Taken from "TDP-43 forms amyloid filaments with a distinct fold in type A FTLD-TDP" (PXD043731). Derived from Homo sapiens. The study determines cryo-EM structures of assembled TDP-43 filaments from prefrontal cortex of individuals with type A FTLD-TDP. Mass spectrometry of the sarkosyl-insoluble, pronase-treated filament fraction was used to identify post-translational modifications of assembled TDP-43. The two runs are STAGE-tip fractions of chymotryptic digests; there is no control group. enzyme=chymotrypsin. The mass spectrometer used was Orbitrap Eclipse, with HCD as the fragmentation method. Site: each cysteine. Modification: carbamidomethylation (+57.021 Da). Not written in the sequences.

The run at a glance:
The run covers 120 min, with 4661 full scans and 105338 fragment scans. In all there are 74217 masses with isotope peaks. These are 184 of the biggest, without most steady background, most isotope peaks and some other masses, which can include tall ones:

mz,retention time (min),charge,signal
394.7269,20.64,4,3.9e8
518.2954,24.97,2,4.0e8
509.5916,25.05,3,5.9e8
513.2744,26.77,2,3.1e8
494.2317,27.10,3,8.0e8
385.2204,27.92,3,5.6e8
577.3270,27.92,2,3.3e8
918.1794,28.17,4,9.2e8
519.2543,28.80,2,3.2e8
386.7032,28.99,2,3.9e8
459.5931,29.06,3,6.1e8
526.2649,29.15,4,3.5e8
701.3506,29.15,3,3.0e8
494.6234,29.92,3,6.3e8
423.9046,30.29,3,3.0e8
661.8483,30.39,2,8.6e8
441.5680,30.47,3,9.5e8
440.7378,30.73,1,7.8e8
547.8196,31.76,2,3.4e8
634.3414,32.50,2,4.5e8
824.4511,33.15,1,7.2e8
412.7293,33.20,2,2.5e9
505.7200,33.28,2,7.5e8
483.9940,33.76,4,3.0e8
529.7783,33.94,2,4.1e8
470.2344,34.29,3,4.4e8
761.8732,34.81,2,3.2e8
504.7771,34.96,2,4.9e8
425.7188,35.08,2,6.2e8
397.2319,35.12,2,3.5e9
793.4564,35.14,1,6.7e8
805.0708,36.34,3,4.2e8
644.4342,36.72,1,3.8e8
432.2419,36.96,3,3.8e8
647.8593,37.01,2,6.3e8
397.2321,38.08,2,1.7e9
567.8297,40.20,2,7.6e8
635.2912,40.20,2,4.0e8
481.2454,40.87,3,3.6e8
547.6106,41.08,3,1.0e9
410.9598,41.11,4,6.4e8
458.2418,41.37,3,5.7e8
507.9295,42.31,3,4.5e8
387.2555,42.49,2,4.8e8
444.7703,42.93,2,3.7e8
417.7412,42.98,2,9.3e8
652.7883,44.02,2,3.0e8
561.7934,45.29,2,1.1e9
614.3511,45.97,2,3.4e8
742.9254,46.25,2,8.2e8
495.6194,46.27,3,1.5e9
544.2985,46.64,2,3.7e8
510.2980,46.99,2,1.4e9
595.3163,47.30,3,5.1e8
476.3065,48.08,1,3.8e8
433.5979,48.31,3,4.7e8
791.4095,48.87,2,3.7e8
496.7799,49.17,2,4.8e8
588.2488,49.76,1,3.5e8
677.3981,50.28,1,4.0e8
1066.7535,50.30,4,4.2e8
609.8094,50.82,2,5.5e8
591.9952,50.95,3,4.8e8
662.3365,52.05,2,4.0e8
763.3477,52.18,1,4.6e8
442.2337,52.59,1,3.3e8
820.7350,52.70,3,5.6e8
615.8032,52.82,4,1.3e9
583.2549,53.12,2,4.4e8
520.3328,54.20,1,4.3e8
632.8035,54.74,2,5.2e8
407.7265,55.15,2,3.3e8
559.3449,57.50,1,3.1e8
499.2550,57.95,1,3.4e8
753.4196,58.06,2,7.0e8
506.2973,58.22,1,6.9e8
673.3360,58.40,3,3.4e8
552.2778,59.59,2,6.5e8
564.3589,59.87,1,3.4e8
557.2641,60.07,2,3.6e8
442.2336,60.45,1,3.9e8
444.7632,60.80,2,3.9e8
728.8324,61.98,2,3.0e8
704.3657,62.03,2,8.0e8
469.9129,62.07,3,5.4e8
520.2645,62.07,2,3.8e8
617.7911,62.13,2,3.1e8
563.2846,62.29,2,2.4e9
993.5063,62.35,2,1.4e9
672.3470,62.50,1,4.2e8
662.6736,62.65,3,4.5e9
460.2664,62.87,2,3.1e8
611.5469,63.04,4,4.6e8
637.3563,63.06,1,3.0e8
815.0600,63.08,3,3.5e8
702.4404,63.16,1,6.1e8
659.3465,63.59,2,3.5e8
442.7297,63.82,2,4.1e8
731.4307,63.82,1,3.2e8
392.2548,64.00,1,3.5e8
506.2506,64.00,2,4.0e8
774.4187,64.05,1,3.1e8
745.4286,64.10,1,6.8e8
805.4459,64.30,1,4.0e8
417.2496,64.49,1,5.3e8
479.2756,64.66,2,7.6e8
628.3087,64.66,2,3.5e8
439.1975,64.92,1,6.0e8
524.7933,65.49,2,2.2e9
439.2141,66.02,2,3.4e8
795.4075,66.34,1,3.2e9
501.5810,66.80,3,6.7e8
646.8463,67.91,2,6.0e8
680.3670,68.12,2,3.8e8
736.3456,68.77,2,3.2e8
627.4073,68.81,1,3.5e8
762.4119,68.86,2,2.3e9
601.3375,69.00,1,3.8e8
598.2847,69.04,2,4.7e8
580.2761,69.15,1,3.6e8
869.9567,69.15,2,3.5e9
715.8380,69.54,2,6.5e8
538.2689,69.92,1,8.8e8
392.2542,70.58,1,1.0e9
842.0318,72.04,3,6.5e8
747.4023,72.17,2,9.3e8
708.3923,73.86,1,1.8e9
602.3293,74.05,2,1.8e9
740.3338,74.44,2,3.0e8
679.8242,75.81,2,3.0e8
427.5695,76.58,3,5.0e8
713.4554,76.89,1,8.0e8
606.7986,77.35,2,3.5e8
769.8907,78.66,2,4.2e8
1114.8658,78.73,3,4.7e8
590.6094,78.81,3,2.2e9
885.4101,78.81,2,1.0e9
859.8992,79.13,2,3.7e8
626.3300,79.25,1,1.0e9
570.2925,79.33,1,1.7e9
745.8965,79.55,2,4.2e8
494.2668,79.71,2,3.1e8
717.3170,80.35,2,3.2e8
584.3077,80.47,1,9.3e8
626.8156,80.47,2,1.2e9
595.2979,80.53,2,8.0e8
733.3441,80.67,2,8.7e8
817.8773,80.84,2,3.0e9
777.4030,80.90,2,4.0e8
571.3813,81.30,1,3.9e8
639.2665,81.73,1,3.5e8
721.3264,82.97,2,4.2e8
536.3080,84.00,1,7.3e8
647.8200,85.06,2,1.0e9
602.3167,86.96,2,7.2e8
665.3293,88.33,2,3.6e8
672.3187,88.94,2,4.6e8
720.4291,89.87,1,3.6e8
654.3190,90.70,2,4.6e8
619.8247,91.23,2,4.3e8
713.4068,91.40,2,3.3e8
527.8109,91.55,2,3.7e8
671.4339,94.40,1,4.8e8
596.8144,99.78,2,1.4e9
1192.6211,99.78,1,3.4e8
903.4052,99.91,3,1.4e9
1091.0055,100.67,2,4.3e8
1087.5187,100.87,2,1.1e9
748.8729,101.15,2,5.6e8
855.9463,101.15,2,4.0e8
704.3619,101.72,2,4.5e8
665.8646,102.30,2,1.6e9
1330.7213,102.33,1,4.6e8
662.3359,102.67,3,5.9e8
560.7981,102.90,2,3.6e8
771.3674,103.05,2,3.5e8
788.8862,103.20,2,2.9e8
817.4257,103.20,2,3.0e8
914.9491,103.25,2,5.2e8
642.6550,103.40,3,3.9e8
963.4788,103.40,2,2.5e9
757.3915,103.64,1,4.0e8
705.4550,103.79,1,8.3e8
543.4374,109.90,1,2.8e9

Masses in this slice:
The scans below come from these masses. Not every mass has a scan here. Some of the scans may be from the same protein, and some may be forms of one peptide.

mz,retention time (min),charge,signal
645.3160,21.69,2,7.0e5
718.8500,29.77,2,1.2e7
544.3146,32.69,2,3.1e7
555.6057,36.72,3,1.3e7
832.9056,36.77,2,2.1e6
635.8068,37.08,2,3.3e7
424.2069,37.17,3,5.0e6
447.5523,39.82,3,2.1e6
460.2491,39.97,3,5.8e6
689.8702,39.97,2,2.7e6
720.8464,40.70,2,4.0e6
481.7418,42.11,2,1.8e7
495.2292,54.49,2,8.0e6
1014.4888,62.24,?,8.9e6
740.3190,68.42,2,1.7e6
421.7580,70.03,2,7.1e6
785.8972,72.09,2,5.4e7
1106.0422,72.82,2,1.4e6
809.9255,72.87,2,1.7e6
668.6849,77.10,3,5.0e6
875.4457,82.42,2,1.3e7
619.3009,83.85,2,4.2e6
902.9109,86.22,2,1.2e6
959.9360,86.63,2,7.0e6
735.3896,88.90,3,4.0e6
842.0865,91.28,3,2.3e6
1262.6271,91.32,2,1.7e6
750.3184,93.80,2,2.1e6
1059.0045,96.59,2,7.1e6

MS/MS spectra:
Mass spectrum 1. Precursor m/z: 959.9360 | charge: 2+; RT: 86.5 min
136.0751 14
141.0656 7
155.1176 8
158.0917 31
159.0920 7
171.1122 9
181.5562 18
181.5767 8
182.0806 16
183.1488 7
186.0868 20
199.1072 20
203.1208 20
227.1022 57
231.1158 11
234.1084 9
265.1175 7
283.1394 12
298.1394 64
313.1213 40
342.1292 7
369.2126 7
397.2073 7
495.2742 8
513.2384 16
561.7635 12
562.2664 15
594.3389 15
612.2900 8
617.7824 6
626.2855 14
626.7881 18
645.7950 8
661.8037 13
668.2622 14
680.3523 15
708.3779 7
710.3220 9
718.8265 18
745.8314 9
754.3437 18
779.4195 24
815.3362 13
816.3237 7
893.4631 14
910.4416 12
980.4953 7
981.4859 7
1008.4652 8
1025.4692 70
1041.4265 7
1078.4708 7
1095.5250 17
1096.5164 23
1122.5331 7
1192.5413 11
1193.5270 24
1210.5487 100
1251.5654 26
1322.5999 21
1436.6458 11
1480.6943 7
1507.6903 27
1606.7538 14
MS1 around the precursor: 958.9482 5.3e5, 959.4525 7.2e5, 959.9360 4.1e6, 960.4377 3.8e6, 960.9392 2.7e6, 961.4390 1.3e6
First choice: NAPIFHVNSDDPEAVMY (0.99)
From: 2-oxoglutarate dehydrogenase complex component E1 (OGDH, Q02218)
Assignments: 182.0806 (y1), 313.1213 (y2), 186.0868 (b2), 283.1394 (b3), 680.3523 (b6), 779.4195 (b7), 893.4631 (b8), 980.4953 (b9), 1095.5250 (b10), 1210.5487 (b11), 1436.6458 (b13), 718.8265 (b13++), 1507.6903 (b14), 754.3437 (b14++), 1606.7538 (b15), 1192.5413 (b11-H2O), 1193.5270 (b11-NH3), 645.7950 (b12-NH3++), 745.8314 (b14-NH3++), 158.0917 (a2), 171.1122 (internal AV), 199.1072 (internal PE-CO), 203.1208 (internal VM-CO), 227.1022 (internal PE), 231.1158 (internal VM), 298.1394 (internal PEA), 342.1292 (internal DPE), 397.2073 (internal PEAV), 495.2742 (internal PIFH), 594.3389 (internal PIFHV), 708.3779 (internal PIFHVN), 136.0751 (Imm-Y)

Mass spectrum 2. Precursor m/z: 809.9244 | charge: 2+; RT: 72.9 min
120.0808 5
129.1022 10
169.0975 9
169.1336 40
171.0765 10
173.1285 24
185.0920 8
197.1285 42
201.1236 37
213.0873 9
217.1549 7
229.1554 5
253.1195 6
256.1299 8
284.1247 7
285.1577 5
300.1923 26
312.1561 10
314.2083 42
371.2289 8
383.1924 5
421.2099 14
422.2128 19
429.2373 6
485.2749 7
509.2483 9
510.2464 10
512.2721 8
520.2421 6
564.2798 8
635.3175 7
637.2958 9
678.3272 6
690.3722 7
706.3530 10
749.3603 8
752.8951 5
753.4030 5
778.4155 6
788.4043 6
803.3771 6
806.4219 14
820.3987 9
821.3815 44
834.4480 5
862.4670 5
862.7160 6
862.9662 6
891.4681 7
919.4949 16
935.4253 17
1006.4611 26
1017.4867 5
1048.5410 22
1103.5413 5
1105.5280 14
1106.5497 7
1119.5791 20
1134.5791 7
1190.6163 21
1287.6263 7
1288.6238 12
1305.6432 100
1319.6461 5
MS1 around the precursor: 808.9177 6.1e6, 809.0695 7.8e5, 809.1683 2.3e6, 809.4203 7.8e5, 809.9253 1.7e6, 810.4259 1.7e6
First choice: SLVANPSHLEAADPVV (0.99)
From: 2-oxoglutarate dehydrogenase complex component E1 (OGDH, Q02218)
Assignments: 217.1549 (y2), 314.2083 (y3), 429.2373 (y4), 1134.5791 (y11), 201.1236 (b2), 300.1923 (b3), 371.2289 (b4), 485.2749 (b5), 806.4219 (b8), 919.4949 (b9), 1048.5410 (b10), 1119.5791 (b11), 1190.6163 (b12), 1305.6432 (b13), 788.4043 (b8-H2O), 1287.6263 (b13-H2O), 1288.6238 (b13-NH3), 173.1285 (a2), 778.4155 (a8), 169.1336 (internal PV-CO), 185.0920 (internal PS), 197.1285 (internal PV), 213.0873 (internal DP), 284.1247 (internal ADP), 285.1577 (internal VAN), 312.1561 (internal DPV), 383.1924 (internal ADPV), 564.2798 (internal PSHLE), 635.3175 (internal PSHLEA)

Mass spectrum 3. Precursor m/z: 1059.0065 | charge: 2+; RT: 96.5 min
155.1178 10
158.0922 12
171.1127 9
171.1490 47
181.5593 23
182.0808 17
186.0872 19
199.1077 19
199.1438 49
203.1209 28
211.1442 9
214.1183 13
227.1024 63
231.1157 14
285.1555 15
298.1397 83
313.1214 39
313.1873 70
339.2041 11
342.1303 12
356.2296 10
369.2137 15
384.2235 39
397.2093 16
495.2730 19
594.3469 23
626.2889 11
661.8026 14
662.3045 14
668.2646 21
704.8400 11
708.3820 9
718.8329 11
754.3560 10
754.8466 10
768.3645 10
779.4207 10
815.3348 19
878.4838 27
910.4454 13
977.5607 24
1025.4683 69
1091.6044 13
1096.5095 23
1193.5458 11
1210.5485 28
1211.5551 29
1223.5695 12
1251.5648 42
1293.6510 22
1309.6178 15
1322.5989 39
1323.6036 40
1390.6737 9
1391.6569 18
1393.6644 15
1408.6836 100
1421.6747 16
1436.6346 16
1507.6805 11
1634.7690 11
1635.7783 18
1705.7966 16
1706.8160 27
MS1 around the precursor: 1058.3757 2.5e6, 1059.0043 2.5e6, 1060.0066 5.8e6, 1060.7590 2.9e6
Against scan 1, the neutral mass is about 198.14 Da heavier. Recurring here: that scan's y1 and y2. Shifted by that mass: scan 1's b2 to 384.2235 (b4 here), b6 to 878.4838 (b8 here), b7 to 977.5607 (b9 here), b8 to 1091.6044 (b10 here), b10 to 1293.6510 (b12 here).
First choice: VVNAPIFHVNSDDPEAVMY (0.99)
From: 2-oxoglutarate dehydrogenase complex component E1 (OGDH, Q02218)
Assignments: 182.0808 (y1), 313.1214 (y2), 199.1438 (b2), 313.1873 (b3), 384.2235 (b4), 878.4838 (b8), 977.5607 (b9), 1091.6044 (b10), 1293.6510 (b12), 1408.6836 (b13), 704.8400 (b13++), 1634.7690 (b15), 1705.7966 (b16), 1390.6737 (b13-H2O), 1391.6569 (b13-NH3), 171.1490 (a2), 356.2296 (a4), 285.1555 (internal VNA), 298.1397 (internal PEA), 342.1303 (internal DPE), 397.2093 (internal PEAV), 495.2730 (internal PIFH), 708.3820 (internal PIFHVN), 1635.7783 (b15 isotope)

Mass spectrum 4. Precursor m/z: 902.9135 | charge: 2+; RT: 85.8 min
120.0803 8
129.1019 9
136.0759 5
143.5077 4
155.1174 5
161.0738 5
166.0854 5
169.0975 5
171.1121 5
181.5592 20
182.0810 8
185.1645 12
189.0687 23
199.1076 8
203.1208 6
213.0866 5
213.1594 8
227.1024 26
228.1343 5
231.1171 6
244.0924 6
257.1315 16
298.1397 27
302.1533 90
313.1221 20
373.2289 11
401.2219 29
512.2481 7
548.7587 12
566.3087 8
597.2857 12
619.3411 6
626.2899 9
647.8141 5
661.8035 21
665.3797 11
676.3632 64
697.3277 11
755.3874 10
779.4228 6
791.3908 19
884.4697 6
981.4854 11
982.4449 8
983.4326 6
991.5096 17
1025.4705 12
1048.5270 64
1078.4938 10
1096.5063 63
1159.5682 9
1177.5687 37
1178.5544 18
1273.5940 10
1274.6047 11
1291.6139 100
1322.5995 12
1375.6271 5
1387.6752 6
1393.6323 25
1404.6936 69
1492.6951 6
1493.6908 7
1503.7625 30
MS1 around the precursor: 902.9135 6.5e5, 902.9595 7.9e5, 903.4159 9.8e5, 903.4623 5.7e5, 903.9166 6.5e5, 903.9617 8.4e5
Against scan 1, the neutral mass is about 114.05 Da lighter. Shared peaks include scan 1's y1 and y2. Moved by the same mass: that scan's b3 to 169.0975 (b2 here), b6 to 566.3087 (b5 here), b7 to 665.3797 (b6 here), b8 to 779.4228 (b7 here), b10 to 981.4854 (b9 here).
First choice: APIFHVNSDDPEAVMY (0.99)
From: 2-oxoglutarate dehydrogenase complex component E1 (OGDH, Q02218)
Assignments: 182.0810 (y1), 313.1221 (y2), 169.0975 (b2), 566.3087 (b5), 665.3797 (b6), 779.4228 (b7), 981.4854 (b9), 1096.5063 (b10), 548.7587 (b10++), 597.2857 (b11++), 1322.5995 (b12), 661.8035 (b12++), 1393.6323 (b13), 697.3277 (b13++), 1492.6951 (b14), 1078.4938 (b10-H2O), 1375.6271 (b13-H2O), 298.1397 (internal PEA), 302.1533 (internal AVM), 120.0803 (Imm-F), 136.0759 (Imm-Y), 1493.6908 (b14 isotope)

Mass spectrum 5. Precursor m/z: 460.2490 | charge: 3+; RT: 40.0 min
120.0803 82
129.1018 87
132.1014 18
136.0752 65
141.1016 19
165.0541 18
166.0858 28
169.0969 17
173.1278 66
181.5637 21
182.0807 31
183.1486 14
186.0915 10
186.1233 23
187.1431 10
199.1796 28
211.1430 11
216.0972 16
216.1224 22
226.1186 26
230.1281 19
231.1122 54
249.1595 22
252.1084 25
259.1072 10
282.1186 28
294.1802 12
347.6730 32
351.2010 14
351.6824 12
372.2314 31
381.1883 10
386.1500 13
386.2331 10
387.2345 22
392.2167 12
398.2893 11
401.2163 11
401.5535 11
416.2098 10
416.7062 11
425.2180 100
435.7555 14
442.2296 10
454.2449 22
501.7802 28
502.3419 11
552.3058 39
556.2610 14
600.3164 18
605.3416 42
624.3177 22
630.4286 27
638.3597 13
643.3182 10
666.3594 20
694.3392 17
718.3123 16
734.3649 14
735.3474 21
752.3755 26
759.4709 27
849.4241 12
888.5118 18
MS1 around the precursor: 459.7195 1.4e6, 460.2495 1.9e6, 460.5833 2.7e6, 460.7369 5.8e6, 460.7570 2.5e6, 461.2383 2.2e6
First choice: QFTNEEKRTLL (0.99)
From: 2-oxoglutarate dehydrogenase complex component E1 (OGDH, Q02218)
Assignments: 132.1014 (y1), 630.4286 (y5), 759.4709 (y6), 888.5118 (y7), 501.7802 (y8++), 552.3058 (y9++), 624.3177 (b10++), 435.7555 (y7-H2O++), 259.1072 (b2-NH3), 454.2449 (p-H2O+++), 120.0803 (Imm-F)

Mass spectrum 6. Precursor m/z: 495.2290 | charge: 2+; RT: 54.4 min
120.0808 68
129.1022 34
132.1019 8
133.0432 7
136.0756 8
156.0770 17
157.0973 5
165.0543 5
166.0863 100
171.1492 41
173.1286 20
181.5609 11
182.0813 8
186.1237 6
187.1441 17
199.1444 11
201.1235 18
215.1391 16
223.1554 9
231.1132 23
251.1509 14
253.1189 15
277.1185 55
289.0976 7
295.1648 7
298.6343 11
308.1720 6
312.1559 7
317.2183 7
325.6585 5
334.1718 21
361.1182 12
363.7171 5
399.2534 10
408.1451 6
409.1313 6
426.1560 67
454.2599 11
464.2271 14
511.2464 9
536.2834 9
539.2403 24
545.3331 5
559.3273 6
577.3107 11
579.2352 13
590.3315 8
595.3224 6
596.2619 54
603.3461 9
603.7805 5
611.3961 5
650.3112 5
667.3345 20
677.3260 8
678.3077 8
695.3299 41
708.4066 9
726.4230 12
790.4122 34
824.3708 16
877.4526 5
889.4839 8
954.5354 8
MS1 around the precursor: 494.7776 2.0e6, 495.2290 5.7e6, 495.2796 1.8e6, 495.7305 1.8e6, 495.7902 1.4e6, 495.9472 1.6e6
First choice: CQHIGVEF (0.95)
From: 2-oxoglutarate dehydrogenase complex component E1 (OGDH, Q02218)
Assignments: 166.0863 (y1), 289.0976 (b2), 426.1560 (b3), 539.2403 (b4), 596.2619 (b5), 298.6343 (b5++), 695.3299 (b6), 824.3708 (b7), 277.1185 (y2-H2O), 408.1451 (b3-H2O), 409.1313 (b3-NH3), 579.2352 (b5-NH3), 677.3260 (b6-H2O), 678.3077 (b6-NH3), 133.0432 (a1), 511.2464 (a4), 667.3345 (a6), 129.1022 (internal GV-CO), 157.0973 (internal GV), 223.1554 (internal HI-CO), 251.1509 (internal HI), 308.1720 (internal HIG), 120.0808 (Imm-F)

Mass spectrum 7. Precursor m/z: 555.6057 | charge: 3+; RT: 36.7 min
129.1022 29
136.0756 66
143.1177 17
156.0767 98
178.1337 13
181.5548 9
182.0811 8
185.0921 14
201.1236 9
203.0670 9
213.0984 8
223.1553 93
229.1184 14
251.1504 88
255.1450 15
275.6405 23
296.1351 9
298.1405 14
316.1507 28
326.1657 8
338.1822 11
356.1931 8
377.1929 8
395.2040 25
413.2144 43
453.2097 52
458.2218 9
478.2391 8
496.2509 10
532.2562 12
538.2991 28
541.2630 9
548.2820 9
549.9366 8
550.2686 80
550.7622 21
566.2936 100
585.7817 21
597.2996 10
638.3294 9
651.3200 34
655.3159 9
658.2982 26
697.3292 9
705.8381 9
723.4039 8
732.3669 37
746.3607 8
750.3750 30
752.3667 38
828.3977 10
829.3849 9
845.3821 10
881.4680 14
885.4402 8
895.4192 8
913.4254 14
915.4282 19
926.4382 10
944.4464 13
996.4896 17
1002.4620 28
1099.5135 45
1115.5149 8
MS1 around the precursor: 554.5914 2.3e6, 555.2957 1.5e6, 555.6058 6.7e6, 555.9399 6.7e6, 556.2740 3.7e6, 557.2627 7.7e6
First choice: HLSDLPSYTTHGTVH (0.99)
From: 2-oxoglutarate dehydrogenase complex component E1 (OGDH, Q02218)
Assignments: 156.0767 (y1), 255.1450 (y2), 356.1931 (y3), 413.2144 (y4), 550.2686 (y5), 275.6405 (y5++), 651.3200 (y6), 326.1657 (y6++), 752.3667 (y7), 915.4282 (y8), 458.2218 (y8++), 1002.4620 (y9), 1099.5135 (y10), 251.1504 (b2), 338.1822 (b3), 453.2097 (b4), 566.2936 (b5), 750.3750 (b7), 655.3159 (b12++), 705.8381 (b13++), 395.2040 (y4-H2O), 532.2562 (y5-H2O), 541.2630 (y10-H2O++), 548.2820 (b5-H2O), 732.3669 (b7-H2O), 895.4192 (b8-H2O), 996.4896 (b9-H2O), 746.3607 (b14-H2O++), 223.1553 (a2), 538.2991 (a5), 549.9366 (p-NH3+++), 185.0921 (internal PS), 201.1236 (internal LS), 203.0670 (internal SD), 229.1184 (internal DL), 296.1351 (internal THG), 298.1405 (internal LSD-H2O), 316.1507 (internal LSD), 136.0756 (Imm-Y)

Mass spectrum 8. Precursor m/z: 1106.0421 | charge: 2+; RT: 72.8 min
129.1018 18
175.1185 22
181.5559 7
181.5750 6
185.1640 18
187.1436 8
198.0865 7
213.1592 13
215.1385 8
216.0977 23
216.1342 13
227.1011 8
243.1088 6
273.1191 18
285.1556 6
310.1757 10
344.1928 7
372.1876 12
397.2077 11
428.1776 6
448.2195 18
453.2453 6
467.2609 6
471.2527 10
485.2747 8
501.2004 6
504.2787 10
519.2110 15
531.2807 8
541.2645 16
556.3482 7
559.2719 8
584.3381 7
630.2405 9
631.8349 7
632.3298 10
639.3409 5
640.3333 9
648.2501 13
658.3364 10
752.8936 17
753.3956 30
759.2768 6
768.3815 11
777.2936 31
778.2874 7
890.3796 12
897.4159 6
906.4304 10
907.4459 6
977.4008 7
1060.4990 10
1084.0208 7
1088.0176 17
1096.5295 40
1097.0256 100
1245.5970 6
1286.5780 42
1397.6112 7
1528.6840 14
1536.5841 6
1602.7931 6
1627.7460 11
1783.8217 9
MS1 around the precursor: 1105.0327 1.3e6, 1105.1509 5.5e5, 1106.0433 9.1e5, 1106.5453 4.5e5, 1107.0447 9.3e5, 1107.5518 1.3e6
First choice: LVSQGVVNQPEYEEEISKY (0.99)
From: 2-oxoglutarate dehydrogenase complex component E1 (OGDH, Q02218)
Assignments: 310.1757 (y2), 397.2077 (y3), 639.3409 (y5), 768.3815 (y6), 897.4159 (y7), 1060.4990 (y8), 1286.5780 (y10), 1528.6840 (y12), 1627.7460 (y13), 1783.8217 (y15), 213.1592 (b2), 485.2747 (b5), 584.3381 (b6), 1397.6112 (y11-NH3), 467.2609 (b5-H2O), 185.1640 (a2), 556.3482 (a6), 1097.0256 (p-H2O++), 273.1191 (internal SQG), 285.1556 (internal QGV), 372.1876 (internal VSQG), 519.2110 (internal PEYE), 648.2501 (internal PEYEE), 777.2936 (internal PEYEEE)

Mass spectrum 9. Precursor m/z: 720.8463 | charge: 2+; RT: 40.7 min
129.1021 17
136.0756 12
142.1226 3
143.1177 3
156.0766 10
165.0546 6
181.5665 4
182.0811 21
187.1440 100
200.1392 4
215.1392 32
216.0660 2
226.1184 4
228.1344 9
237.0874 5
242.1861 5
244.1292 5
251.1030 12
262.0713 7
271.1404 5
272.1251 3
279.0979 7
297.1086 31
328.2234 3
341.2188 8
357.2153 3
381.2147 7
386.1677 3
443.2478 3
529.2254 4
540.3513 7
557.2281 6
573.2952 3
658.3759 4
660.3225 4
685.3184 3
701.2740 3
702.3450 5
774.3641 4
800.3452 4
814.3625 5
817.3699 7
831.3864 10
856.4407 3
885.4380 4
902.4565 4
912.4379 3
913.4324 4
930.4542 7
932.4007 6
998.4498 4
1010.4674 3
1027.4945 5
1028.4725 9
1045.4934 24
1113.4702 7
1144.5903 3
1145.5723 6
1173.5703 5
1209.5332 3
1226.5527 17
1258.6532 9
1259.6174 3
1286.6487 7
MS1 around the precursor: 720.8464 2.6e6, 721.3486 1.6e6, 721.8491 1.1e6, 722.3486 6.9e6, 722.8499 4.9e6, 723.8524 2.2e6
First choice: TIIDKSSENGVDY (0.99)
From: 2-oxoglutarate dehydrogenase complex component E1 (OGDH, Q02218)
Assignments: 182.0811 (y1), 297.1086 (y2), 998.4498 (y9), 1113.4702 (y10), 1226.5527 (y11), 215.1392 (b2), 328.2234 (b3), 443.2478 (b4), 658.3759 (b6), 1144.5903 (b11), 1259.6174 (b12), 279.0979 (y2-H2O), 1209.5332 (y11-NH3), 856.4407 (b8-H2O), 1027.4945 (b10-H2O), 187.1440 (a2), 244.1292 (internal DK), 271.1404 (internal NGV), 272.1251 (internal GVD), 357.2153 (internal IDK), 386.1677 (internal NGVD), 136.0756 (Imm-Y)

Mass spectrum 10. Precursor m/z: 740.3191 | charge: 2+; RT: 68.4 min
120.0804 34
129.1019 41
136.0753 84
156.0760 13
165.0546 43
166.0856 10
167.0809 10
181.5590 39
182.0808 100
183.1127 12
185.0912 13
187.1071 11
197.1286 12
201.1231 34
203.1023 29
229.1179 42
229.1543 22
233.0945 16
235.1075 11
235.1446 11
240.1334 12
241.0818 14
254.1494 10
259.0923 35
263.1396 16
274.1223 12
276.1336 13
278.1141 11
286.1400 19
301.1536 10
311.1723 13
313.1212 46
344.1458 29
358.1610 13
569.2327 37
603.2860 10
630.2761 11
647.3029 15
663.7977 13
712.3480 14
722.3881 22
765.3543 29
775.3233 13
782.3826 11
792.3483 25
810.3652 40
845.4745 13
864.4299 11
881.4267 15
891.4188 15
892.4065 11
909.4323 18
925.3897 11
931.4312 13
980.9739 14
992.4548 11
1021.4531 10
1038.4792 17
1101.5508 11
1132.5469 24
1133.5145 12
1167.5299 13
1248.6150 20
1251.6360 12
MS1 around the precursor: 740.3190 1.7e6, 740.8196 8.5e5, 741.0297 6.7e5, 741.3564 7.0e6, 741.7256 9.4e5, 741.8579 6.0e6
First choice: LSGTSSNYVEEMY (0.99)
From: 2-oxoglutarate dehydrogenase complex component E1 (OGDH, Q02218)
Assignments: 182.0808 (y1), 313.1212 (y2), 201.1231 (b2), 647.3029 (b7), 810.3652 (b8), 909.4323 (b9), 1038.4792 (b10), 1167.5299 (b11), 183.1127 (b2-H2O), 240.1334 (b3-H2O), 630.2761 (b7-NH3), 792.3483 (b8-H2O), 891.4188 (b9-H2O), 892.4065 (b9-NH3), 1021.4531 (b10-NH3), 358.1610 (internal VEE), 136.0753 (Imm-Y)

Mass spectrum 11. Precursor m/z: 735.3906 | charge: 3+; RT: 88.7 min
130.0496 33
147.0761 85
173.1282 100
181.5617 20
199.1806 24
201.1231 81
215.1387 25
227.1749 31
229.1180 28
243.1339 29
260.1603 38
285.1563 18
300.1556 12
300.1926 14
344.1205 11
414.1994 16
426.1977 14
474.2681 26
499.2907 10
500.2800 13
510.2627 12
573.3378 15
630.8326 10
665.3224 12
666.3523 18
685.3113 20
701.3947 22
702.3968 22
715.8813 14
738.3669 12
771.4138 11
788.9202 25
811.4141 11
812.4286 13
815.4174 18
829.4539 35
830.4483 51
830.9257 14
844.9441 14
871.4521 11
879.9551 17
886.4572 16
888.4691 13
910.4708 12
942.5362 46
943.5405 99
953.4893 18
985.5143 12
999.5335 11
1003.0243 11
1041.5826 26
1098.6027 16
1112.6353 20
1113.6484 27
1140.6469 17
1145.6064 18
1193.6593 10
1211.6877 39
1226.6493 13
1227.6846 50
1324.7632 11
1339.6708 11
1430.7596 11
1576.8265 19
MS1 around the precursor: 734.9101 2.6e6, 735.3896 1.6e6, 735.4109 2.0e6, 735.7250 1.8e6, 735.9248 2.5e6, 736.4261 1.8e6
First choice: VEAQPNVDKLVEDHLAVQSL (0.75)
From: 2-oxoglutarate dehydrogenase complex component E1 (OGDH, Q02218), if the peptide is right
Assignments: 229.1180 (b2), 300.1556 (b3), 1193.6593 (b11), 879.9551 (b16++), 499.2907 (y5-H2O), 201.1231 (a2)
Likely co-fragmented peptide: IENGIIQQVGREL (2+), giving 243.1339 (b2), 414.1994 (b4), 474.2681 (y4), 573.3378 (y5), 701.3947 (y6), 829.4539 (y7), 942.5362 (y8), 1112.6353 (y10)

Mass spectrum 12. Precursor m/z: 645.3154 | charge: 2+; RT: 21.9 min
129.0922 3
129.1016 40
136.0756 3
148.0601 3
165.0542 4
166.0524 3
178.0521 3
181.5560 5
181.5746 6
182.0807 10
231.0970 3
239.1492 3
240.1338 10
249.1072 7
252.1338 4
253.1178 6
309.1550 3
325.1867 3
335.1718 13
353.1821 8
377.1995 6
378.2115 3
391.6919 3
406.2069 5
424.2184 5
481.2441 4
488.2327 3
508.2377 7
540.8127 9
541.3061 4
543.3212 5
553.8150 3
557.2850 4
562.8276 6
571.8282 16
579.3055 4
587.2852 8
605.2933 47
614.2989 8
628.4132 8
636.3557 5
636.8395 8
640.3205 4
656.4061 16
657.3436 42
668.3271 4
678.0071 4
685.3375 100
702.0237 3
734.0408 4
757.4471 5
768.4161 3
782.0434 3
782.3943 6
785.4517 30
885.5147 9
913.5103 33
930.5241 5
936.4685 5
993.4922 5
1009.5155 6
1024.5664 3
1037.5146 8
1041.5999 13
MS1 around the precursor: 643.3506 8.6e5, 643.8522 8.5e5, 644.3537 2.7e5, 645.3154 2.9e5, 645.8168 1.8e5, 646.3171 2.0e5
First choice: RNTNAGAPPGTAY (0.99)
From: 2-oxoglutarate dehydrogenase complex component E1 (OGDH, Q02218)
Assignments: 182.0807 (y1), 253.1178 (y2), 508.2377 (y5), 605.2933 (y6), 557.2850 (b5), 614.2989 (b6), 685.3375 (b7), 782.3943 (b8), 391.6919 (b8++), 936.4685 (b10), 1037.5146 (b11), 587.2852 (y6-H2O), 657.3436 (a7), 1009.5155 (a11), 252.1338 (internal PPG), 353.1821 (internal PPGT), 424.2184 (internal PPGTA), 136.0756 (Imm-Y)

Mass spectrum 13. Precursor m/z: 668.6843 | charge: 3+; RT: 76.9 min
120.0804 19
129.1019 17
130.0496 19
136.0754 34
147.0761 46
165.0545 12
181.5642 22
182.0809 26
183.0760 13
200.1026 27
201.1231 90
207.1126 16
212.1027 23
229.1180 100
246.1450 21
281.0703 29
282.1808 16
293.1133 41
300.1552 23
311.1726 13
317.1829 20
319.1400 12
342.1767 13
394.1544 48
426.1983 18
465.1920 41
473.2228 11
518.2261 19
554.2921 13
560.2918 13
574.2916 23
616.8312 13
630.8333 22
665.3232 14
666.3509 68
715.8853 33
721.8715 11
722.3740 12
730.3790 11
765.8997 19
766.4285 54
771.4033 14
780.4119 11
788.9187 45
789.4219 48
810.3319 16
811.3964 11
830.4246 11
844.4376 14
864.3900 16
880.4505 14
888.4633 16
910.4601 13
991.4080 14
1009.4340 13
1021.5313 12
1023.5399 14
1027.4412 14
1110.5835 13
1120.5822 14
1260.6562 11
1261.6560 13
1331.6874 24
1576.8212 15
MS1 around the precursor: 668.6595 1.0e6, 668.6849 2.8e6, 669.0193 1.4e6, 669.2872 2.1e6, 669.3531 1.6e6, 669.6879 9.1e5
First choice: VEAQPNVDKLVEDHLAVQ (0.98)
From: 2-oxoglutarate dehydrogenase complex component E1 (OGDH, Q02218)
Assignments: 147.0761 (y1), 246.1450 (y2), 317.1829 (y3), 811.3964 (y7), 910.4601 (y8), 1023.5399 (y9), 1576.8212 (y14), 788.9187 (y14++), 888.4633 (y16++), 229.1180 (b2), 300.1552 (b3), 844.4376 (b15++), 130.0496 (y1-NH3), 665.3232 (y6-NH3), 780.4119 (y14-NH3++), 201.1231 (a2), 311.1726 (internal PNV), 426.1983 (internal EAQP), 554.2921 (internal PNVDK), 789.4219 (y14++ isotope)

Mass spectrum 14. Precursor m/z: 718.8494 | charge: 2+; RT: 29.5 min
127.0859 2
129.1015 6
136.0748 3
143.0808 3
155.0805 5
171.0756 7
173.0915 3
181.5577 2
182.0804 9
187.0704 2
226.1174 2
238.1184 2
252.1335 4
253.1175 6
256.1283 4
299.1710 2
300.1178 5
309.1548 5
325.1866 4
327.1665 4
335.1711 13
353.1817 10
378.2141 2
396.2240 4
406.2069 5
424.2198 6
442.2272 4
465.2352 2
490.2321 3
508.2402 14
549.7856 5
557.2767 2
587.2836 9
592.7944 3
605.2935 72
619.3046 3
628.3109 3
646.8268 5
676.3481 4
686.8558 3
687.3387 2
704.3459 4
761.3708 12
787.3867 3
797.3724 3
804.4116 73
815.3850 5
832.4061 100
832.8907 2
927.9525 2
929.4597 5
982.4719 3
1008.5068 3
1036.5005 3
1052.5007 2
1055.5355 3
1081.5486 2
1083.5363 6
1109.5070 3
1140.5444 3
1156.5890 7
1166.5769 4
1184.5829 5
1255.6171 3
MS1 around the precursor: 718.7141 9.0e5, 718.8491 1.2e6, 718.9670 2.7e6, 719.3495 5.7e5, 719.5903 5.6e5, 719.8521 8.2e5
Compared with scan 12, this peptide measures about 147.07 Da heavier. Recurring here: that scan's y1, y2, y5 and y6. Moved by the same mass, divided by the ion's charge: scan 12's b5 to 704.3459 (b6 here), b6 to 761.3708 (b7 here), b7 to 832.4061 (b8 here), b8 to 929.4597 (b9 here), b8++ to 465.2352 (b9++ here).
First choice: FRNTNAGAPPGTAY (0.99)
From: 2-oxoglutarate dehydrogenase complex component E1 (OGDH, Q02218)
Assignments: 182.0804 (y1), 253.1175 (y2), 508.2402 (y5), 605.2935 (y6), 704.3459 (b6), 761.3708 (b7), 832.4061 (b8), 929.4597 (b9), 465.2352 (b9++), 1083.5363 (b11), 1184.5829 (b12), 592.7944 (b12++), 1255.6171 (b13), 628.3109 (b13++), 490.2321 (y5-H2O), 587.2836 (y6-H2O), 815.3850 (b8-NH3), 1008.5068 (b10-H2O), 1166.5769 (b12-H2O), 619.3046 (b13-H2O++), 676.3481 (a6), 804.4116 (a8), 1055.5355 (a11), 1156.5890 (a12), 127.0859 (internal PG-CO), 155.0805 (internal PG), 173.0915 (internal TA), 226.1174 (internal GAP), 238.1184 (internal PGT-H2O), 252.1335 (internal PPG), 256.1283 (internal PGT), 327.1665 (internal PGTA), 353.1817 (internal PPGT), 424.2198 (internal PPGTA), 136.0748 (Imm-Y)

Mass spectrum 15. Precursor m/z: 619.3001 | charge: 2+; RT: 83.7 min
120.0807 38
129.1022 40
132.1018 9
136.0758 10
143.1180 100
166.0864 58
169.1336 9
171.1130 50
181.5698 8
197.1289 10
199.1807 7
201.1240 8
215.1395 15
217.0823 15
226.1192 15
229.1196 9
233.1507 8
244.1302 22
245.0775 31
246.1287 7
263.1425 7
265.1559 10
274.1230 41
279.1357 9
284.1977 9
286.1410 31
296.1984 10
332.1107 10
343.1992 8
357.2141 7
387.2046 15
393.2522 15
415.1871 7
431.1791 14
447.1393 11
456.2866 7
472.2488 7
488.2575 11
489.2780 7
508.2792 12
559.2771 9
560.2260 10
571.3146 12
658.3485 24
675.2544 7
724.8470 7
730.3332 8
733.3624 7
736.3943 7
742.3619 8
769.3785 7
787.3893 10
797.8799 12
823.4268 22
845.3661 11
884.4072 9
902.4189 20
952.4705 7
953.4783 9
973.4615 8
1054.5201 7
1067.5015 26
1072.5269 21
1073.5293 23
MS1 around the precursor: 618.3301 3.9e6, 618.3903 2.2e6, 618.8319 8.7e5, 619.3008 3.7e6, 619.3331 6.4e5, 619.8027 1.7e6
First choice: GLDESDLDKVF (0.99)
From: 2-oxoglutarate dehydrogenase complex component E1 (OGDH, Q02218)
Assignments: 166.0864 (y1), 265.1559 (y2), 393.2522 (y3), 508.2792 (y4), 736.3943 (y6), 823.4268 (y7), 952.4705 (y8), 1067.5015 (y9), 171.1130 (b2), 286.1410 (b3), 415.1871 (b4), 730.3332 (b7), 845.3661 (b8), 973.4615 (b9), 1072.5269 (b10), 1054.5201 (b10-H2O), 143.1180 (a2), 201.1240 (internal LD-CO), 217.0823 (internal ES), 229.1196 (internal LD), 244.1302 (internal DK), 245.0775 (internal DE), 332.1107 (internal DES), 343.1992 (internal DKV), 357.2141 (internal LDK), 431.1791 (internal SDLD), 447.1393 (internal DESD), 456.2866 (internal LDKV), 120.0807 (Imm-F), 1073.5293 (b10 isotope)

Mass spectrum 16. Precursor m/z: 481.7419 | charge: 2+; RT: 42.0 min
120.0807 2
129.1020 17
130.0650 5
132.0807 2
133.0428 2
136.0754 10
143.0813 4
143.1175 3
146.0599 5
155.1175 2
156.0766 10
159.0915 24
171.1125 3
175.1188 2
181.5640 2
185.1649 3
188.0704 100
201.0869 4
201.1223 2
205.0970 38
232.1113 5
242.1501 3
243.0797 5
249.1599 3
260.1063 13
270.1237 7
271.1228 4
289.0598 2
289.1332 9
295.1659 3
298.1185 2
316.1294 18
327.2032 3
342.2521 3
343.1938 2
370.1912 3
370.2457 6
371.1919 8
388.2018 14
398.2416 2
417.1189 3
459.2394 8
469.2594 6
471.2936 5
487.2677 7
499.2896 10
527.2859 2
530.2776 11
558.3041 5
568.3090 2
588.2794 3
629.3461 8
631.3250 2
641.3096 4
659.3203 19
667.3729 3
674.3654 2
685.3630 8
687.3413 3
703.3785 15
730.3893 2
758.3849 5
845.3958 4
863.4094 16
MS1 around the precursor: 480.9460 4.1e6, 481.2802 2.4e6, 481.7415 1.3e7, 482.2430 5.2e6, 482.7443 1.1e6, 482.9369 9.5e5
First choice: VCKVAAEW (0.99)
From: 2-oxoglutarate dehydrogenase complex component E1 (OGDH, Q02218)
Assignments: 205.0970 (y1), 703.3785 (y6), 863.4094 (y7), 260.1063 (b2), 388.2018 (b3), 487.2677 (b4), 558.3041 (b5), 629.3461 (b6), 758.3849 (b7), 316.1294 (y2-H2O), 685.3630 (y6-H2O), 845.3958 (y7-H2O), 370.1912 (b3-H2O), 469.2594 (b4-H2O), 232.1113 (a2), 730.3893 (a7), 242.1501 (internal VAA), 370.2457 (internal KVAA), 371.1919 (internal VAAE), 459.2394 (internal CKVA), 133.0428 (Imm-C(cam)), 159.0915 (Imm-W)

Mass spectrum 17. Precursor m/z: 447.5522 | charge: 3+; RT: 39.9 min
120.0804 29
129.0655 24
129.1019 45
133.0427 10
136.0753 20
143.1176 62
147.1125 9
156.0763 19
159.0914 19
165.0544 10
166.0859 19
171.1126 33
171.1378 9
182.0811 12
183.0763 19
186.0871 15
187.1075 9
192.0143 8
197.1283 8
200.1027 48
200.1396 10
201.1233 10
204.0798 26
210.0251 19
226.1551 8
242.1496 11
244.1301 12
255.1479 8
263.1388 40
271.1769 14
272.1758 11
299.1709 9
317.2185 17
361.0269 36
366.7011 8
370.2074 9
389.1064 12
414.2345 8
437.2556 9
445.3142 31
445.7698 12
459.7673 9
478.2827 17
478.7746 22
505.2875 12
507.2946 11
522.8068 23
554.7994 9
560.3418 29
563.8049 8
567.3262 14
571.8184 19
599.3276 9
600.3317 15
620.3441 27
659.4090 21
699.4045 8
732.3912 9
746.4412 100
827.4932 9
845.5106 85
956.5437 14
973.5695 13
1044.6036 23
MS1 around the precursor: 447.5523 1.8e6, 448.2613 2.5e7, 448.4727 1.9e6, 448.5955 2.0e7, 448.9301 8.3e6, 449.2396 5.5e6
First choice: unidentified

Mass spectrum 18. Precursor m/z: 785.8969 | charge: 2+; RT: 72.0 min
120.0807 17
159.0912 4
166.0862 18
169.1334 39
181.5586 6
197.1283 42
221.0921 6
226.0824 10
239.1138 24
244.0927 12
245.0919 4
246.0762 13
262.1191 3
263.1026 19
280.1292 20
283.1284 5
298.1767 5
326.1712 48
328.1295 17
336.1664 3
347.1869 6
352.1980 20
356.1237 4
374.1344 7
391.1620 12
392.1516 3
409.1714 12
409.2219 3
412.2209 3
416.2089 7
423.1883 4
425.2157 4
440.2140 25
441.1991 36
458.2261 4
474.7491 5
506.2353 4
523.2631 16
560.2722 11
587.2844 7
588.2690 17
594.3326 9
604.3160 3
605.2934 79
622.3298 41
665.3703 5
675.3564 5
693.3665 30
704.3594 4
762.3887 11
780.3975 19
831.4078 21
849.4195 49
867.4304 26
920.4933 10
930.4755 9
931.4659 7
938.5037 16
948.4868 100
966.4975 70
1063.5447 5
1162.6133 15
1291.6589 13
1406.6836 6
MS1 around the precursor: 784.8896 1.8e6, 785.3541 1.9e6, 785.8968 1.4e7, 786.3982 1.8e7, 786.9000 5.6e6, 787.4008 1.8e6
First choice: THIGNVASSVPVENF (0.99)
From: 2-oxoglutarate dehydrogenase complex component E1 (OGDH, Q02218)
Assignments: 166.0862 (y1), 280.1292 (y2), 409.1714 (y3), 605.2934 (y5), 704.3594 (y6), 239.1138 (b2), 352.1980 (b3), 409.2219 (b4), 523.2631 (b5), 622.3298 (b6), 693.3665 (b7), 347.1869 (b7++), 780.3975 (b8), 867.4304 (b9), 966.4975 (b10), 1063.5447 (b11), 1162.6133 (b12), 1291.6589 (b13), 262.1191 (y2-H2O), 263.1026 (y2-NH3), 391.1620 (y3-H2O), 587.2844 (y5-H2O), 588.2690 (y5-NH3), 506.2353 (b5-NH3), 604.3160 (b6-H2O), 675.3564 (b7-H2O), 762.3887 (b8-H2O), 849.4195 (b9-H2O), 425.2157 (b9-H2O++), 948.4868 (b10-H2O), 474.7491 (b10-H2O++), 594.3326 (a6), 665.3703 (a7), 938.5037 (a10), 169.1334 (internal VP-CO), 197.1283 (internal VP), 226.0824 (internal EN-H2O), 244.0927 (internal EN), 326.1712 (internal PVE), 440.2140 (internal PVEN), 120.0807 (Imm-F)

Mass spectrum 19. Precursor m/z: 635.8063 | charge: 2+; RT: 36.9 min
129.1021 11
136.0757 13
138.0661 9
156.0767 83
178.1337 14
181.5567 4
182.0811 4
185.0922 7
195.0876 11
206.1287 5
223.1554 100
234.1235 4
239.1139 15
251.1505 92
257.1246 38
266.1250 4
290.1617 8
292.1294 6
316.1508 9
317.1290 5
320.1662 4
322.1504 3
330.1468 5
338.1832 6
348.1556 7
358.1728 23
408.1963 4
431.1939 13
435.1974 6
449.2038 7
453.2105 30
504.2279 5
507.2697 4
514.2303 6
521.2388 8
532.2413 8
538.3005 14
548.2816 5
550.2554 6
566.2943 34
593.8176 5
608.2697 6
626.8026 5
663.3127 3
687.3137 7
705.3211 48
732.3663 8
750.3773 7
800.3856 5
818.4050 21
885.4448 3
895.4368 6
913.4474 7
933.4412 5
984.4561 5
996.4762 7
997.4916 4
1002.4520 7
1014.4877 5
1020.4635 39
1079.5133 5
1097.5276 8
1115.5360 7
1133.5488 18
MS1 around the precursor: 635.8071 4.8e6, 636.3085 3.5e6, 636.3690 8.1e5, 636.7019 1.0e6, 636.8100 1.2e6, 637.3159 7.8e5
Against scan 7, this peptide measures about 394.20 Da lighter. The peaks in common include that scan's b2, b3, b4, b5, b7 and y1. Shifted by that mass: that scan's y6 to 257.1246 (y2 here), y7 to 358.1728 (y3 here), y8 to 521.2388 (y4 here), y9 to 608.2697 (y5 here), y10 to 705.3211 (y6 here).
First choice: HLSDLPSYTTH (0.99)
From: 2-oxoglutarate dehydrogenase complex component E1 (OGDH, Q02218)
Assignments: 156.0767 (y1), 257.1246 (y2), 358.1728 (y3), 521.2388 (y4), 608.2697 (y5), 705.3211 (y6), 818.4050 (y7), 933.4412 (y8), 1020.4635 (y9), 1133.5488 (y10), 251.1505 (b2), 338.1832 (b3), 453.2105 (b4), 566.2943 (b5), 750.3773 (b7), 913.4474 (b8), 1014.4877 (b9), 1115.5360 (b10), 138.0661 (y1-H2O), 239.1139 (y2-H2O), 687.3137 (y6-H2O), 1002.4520 (y9-H2O), 435.1974 (b4-H2O), 548.2816 (b5-H2O), 732.3663 (b7-H2O), 895.4368 (b8-H2O), 996.4762 (b9-H2O), 1097.5276 (b10-H2O), 223.1554 (a2), 538.3005 (a5), 885.4448 (a8), 626.8026 (p-H2O++), 185.0922 (internal PS), 316.1508 (internal LSD), 330.1468 (internal PSY-H2O), 348.1556 (internal PSY), 449.2038 (internal PSYT), 550.2554 (internal PSYTT), 136.0757 (Imm-Y)

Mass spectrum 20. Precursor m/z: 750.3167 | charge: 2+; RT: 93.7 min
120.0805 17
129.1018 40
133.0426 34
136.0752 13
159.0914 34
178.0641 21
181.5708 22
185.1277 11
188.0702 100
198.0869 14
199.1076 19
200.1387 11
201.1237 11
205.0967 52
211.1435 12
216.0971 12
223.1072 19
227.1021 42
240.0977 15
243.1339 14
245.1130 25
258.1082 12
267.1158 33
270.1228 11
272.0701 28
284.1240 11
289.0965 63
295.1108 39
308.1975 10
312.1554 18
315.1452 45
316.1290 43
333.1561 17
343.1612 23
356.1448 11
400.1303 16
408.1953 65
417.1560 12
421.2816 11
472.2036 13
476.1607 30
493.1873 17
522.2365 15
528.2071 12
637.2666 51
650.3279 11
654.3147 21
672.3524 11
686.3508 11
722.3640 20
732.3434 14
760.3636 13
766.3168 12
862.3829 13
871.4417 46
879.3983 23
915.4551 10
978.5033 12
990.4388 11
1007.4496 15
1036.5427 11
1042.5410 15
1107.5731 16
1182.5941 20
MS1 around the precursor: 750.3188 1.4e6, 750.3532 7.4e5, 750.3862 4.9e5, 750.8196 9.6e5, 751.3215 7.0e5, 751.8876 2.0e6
First choice: M[+15.9949]FINDLEQCQW (0.99)
From: 2-oxoglutarate dehydrogenase complex component E1 (OGDH, Q02218)
Assignments: 205.0967 (y1), 333.1561 (y2), 493.1873 (y3), 295.1108 (b2), 408.1953 (b3), 522.2365 (b4), 637.2666 (b5), 879.3983 (b7), 1007.4496 (b8), 315.1452 (y2-H2O), 316.1290 (y2-NH3), 476.1607 (y3-NH3), 686.3508 (b6-CH4SO), 732.3434 (b6-H2O), 267.1158 (a2), 343.1612 (internal IND), 417.1560 (internal QCQ), 472.2036 (internal NDLE), 120.0805 (Imm-F), 133.0426 (Imm-C(cam)), 159.0914 (Imm-W)

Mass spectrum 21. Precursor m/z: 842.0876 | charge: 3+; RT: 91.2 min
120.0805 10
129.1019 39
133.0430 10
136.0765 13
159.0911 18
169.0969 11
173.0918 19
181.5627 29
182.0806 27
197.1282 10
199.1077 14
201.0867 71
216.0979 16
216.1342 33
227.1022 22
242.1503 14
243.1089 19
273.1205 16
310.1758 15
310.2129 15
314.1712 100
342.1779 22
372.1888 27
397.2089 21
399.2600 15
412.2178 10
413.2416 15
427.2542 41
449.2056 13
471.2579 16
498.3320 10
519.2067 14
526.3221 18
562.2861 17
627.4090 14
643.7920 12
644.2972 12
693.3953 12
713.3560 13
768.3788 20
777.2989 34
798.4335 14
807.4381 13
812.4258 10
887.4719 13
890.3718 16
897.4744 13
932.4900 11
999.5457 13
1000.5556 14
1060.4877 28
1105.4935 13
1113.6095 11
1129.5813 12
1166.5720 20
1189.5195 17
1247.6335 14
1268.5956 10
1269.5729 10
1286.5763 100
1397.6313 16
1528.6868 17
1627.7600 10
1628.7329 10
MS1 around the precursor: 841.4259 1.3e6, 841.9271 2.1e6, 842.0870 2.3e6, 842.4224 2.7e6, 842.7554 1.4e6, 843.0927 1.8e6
Against scan 8, this peptide measures about 313.17 Da heavier. Shared peaks include that scan's y2, y3, y6, y8, y10, y12 and y13. Shifted by that mass: scan 8's b2 to 526.3221 (b5 here), b5 to 798.4335 (b8 here).
First choice: AELLVSQGVVNQPEYEEEISKY (0.99)
From: 2-oxoglutarate dehydrogenase complex component E1 (OGDH, Q02218)
Assignments: 182.0806 (y1), 310.1758 (y2), 397.2089 (y3), 199.1077 (y3++), 768.3788 (y6), 1060.4877 (y8), 1189.5195 (y9), 1286.5763 (y10), 643.7920 (y10++), 1528.6868 (y12), 1627.7600 (y13), 201.0867 (b2), 314.1712 (b3), 427.2542 (b4), 526.3221 (b5), 798.4335 (b8), 173.0918 (a2), 399.2600 (a4), 216.0979 (internal SQ), 216.1342 (internal SK), 227.1022 (internal PE), 243.1089 (internal NQ), 273.1205 (internal SQG), 342.1779 (internal VNQ), 372.1888 (internal VSQG), 519.2067 (internal PEYE), 136.0765 (Imm-Y), 644.2972 (y10++ isotope)

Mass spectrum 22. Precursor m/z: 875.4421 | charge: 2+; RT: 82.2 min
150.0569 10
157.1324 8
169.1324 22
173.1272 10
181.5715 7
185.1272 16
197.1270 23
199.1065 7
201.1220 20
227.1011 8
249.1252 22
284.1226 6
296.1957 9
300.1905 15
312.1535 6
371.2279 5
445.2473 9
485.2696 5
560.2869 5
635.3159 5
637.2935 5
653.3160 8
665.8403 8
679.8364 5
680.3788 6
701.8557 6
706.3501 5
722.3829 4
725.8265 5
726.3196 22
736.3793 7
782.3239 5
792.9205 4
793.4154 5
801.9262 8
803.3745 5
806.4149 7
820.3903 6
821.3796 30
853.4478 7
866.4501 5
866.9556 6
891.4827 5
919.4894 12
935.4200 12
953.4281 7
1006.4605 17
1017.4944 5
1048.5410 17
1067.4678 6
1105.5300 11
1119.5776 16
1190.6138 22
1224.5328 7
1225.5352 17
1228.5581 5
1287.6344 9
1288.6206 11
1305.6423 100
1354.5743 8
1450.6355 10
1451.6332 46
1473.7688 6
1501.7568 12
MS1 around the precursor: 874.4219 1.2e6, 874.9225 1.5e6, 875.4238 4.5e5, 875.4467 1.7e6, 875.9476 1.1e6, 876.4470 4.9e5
Compared with scan 2, the neutral mass is about 131.04 Da heavier. The peaks in common include that scan's b4, b5, b8, b9, b10, b11, b12 and b13. Moved by the same mass: scan 2's y3 to 445.2473 (y4 here).
First choice: SLVANPSHLEAADPVVM (0.99)
From: 2-oxoglutarate dehydrogenase complex component E1 (OGDH, Q02218)
Assignments: 150.0569 (y1), 249.1252 (y2), 445.2473 (y4), 201.1220 (b2), 300.1905 (b3), 371.2279 (b4), 485.2696 (b5), 806.4149 (b8), 919.4894 (b9), 1048.5410 (b10), 1119.5776 (b11), 560.2869 (b11++), 1190.6138 (b12), 1305.6423 (b13), 653.3160 (b13++), 701.8557 (b14++), 1501.7568 (b15), 1287.6344 (b13-H2O), 1288.6206 (b13-NH3), 173.1272 (a2), 1473.7688 (a15), 866.4501 (p-H2O++), 169.1324 (internal PV-CO), 197.1270 (internal PV), 284.1226 (internal ADP), 296.1957 (internal PVV), 312.1535 (internal DPV), 635.3159 (internal PSHLEA), 866.9556 (p-H2O++ isotope)

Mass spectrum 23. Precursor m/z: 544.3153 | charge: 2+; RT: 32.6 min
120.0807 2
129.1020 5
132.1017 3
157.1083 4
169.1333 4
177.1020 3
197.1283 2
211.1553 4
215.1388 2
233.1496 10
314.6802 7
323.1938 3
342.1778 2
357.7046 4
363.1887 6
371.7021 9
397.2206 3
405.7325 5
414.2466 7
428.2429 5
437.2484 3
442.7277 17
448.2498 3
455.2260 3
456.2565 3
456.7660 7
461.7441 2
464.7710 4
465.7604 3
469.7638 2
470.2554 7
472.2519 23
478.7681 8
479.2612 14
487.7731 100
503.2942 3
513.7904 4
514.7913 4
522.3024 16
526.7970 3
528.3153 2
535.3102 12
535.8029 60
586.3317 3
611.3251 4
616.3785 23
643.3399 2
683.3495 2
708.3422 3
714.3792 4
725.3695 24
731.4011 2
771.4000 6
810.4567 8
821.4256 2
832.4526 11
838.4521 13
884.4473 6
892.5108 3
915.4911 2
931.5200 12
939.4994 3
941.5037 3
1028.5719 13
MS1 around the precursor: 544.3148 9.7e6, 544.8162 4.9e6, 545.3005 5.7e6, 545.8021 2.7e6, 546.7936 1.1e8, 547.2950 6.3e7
First choice: RVTDRNITL (0.99)
From: 2-oxoglutarate dehydrogenase complex component E1 (OGDH, Q02218)
Assignments: 132.1017 (y1), 233.1496 (y2), 616.3785 (y5), 731.4011 (y6), 832.4526 (y7), 931.5200 (y8), 472.2519 (b4), 314.6802 (b5++), 371.7021 (b6++), 428.2429 (b7++), 478.7681 (b8++), 215.1388 (y2-H2O), 714.3792 (y6-NH3), 455.2260 (b4-NH3), 611.3251 (b5-NH3), 725.3695 (b6-NH3), 363.1887 (b6-NH3++), 838.4521 (b7-NH3), 939.4994 (b8-NH3), 469.7638 (b8-H2O++), 470.2554 (b8-NH3++), 535.3102 (p-H2O++), 535.8029 (p-NH3++)

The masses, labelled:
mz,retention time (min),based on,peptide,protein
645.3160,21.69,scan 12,RNTNAGAPPGTAY,OGDH
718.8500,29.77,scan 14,FRNTNAGAPPGTAY,OGDH
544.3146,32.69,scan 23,RVTDRNITL,OGDH
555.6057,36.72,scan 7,HLSDLPSYTTHGTVH,OGDH
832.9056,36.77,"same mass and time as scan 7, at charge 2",HLSDLPSYTTHGTVH,OGDH
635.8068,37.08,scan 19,HLSDLPSYTTH,OGDH
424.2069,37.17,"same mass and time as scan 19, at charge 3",HLSDLPSYTTH,OGDH
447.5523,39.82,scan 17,not assigned,-
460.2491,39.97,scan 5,QFTNEEKRTLL,OGDH
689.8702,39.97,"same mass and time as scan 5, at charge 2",QFTNEEKRTLL,OGDH
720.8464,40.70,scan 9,TIIDKSSENGVDY,OGDH
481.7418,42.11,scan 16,VCKVAAEW,OGDH
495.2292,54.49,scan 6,CQHIGVEF,OGDH
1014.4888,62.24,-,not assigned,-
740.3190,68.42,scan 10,LSGTSSNYVEEMY,OGDH
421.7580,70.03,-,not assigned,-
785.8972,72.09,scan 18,THIGNVASSVPVENF,OGDH
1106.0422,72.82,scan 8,LVSQGVVNQPEYEEEISKY,OGDH
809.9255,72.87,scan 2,SLVANPSHLEAADPVV,OGDH
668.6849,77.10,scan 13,VEAQPNVDKLVEDHLAVQ,OGDH
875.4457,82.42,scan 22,SLVANPSHLEAADPVVM,OGDH
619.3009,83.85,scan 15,GLDESDLDKVF,OGDH
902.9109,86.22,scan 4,APIFHVNSDDPEAVMY,OGDH
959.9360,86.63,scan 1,NAPIFHVNSDDPEAVMY,OGDH
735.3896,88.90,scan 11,VEAQPNVDKLVEDHLAVQSL (uncertain),"OGDH, if the peptide is right"
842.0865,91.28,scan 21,AELLVSQGVVNQPEYEEEISKY,OGDH
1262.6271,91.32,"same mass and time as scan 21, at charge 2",AELLVSQGVVNQPEYEEEISKY,OGDH
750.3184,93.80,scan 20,M[+15.9949]FINDLEQCQW,OGDH
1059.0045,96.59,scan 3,VVNAPIFHVNSDDPEAVMY,OGDH

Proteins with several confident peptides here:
- Scans 1, 2, 3, 4, 5, 6, 7, 8, 9, 10, 12, 13, 14, 15, 16, 18, 19, 20, 21, 22 and 23: 21 peptides of 2-oxoglutarate dehydrogenase complex component E1 (OGDH, Q02218). These scans cover residues 50-62, 80-93, 114-131, 176-186, 215-233, 245-255, 292-304, 360-385, 425-439, 467-493, 541-562 and 615-629 of its 1023 residues. Scan 11 may belong here too.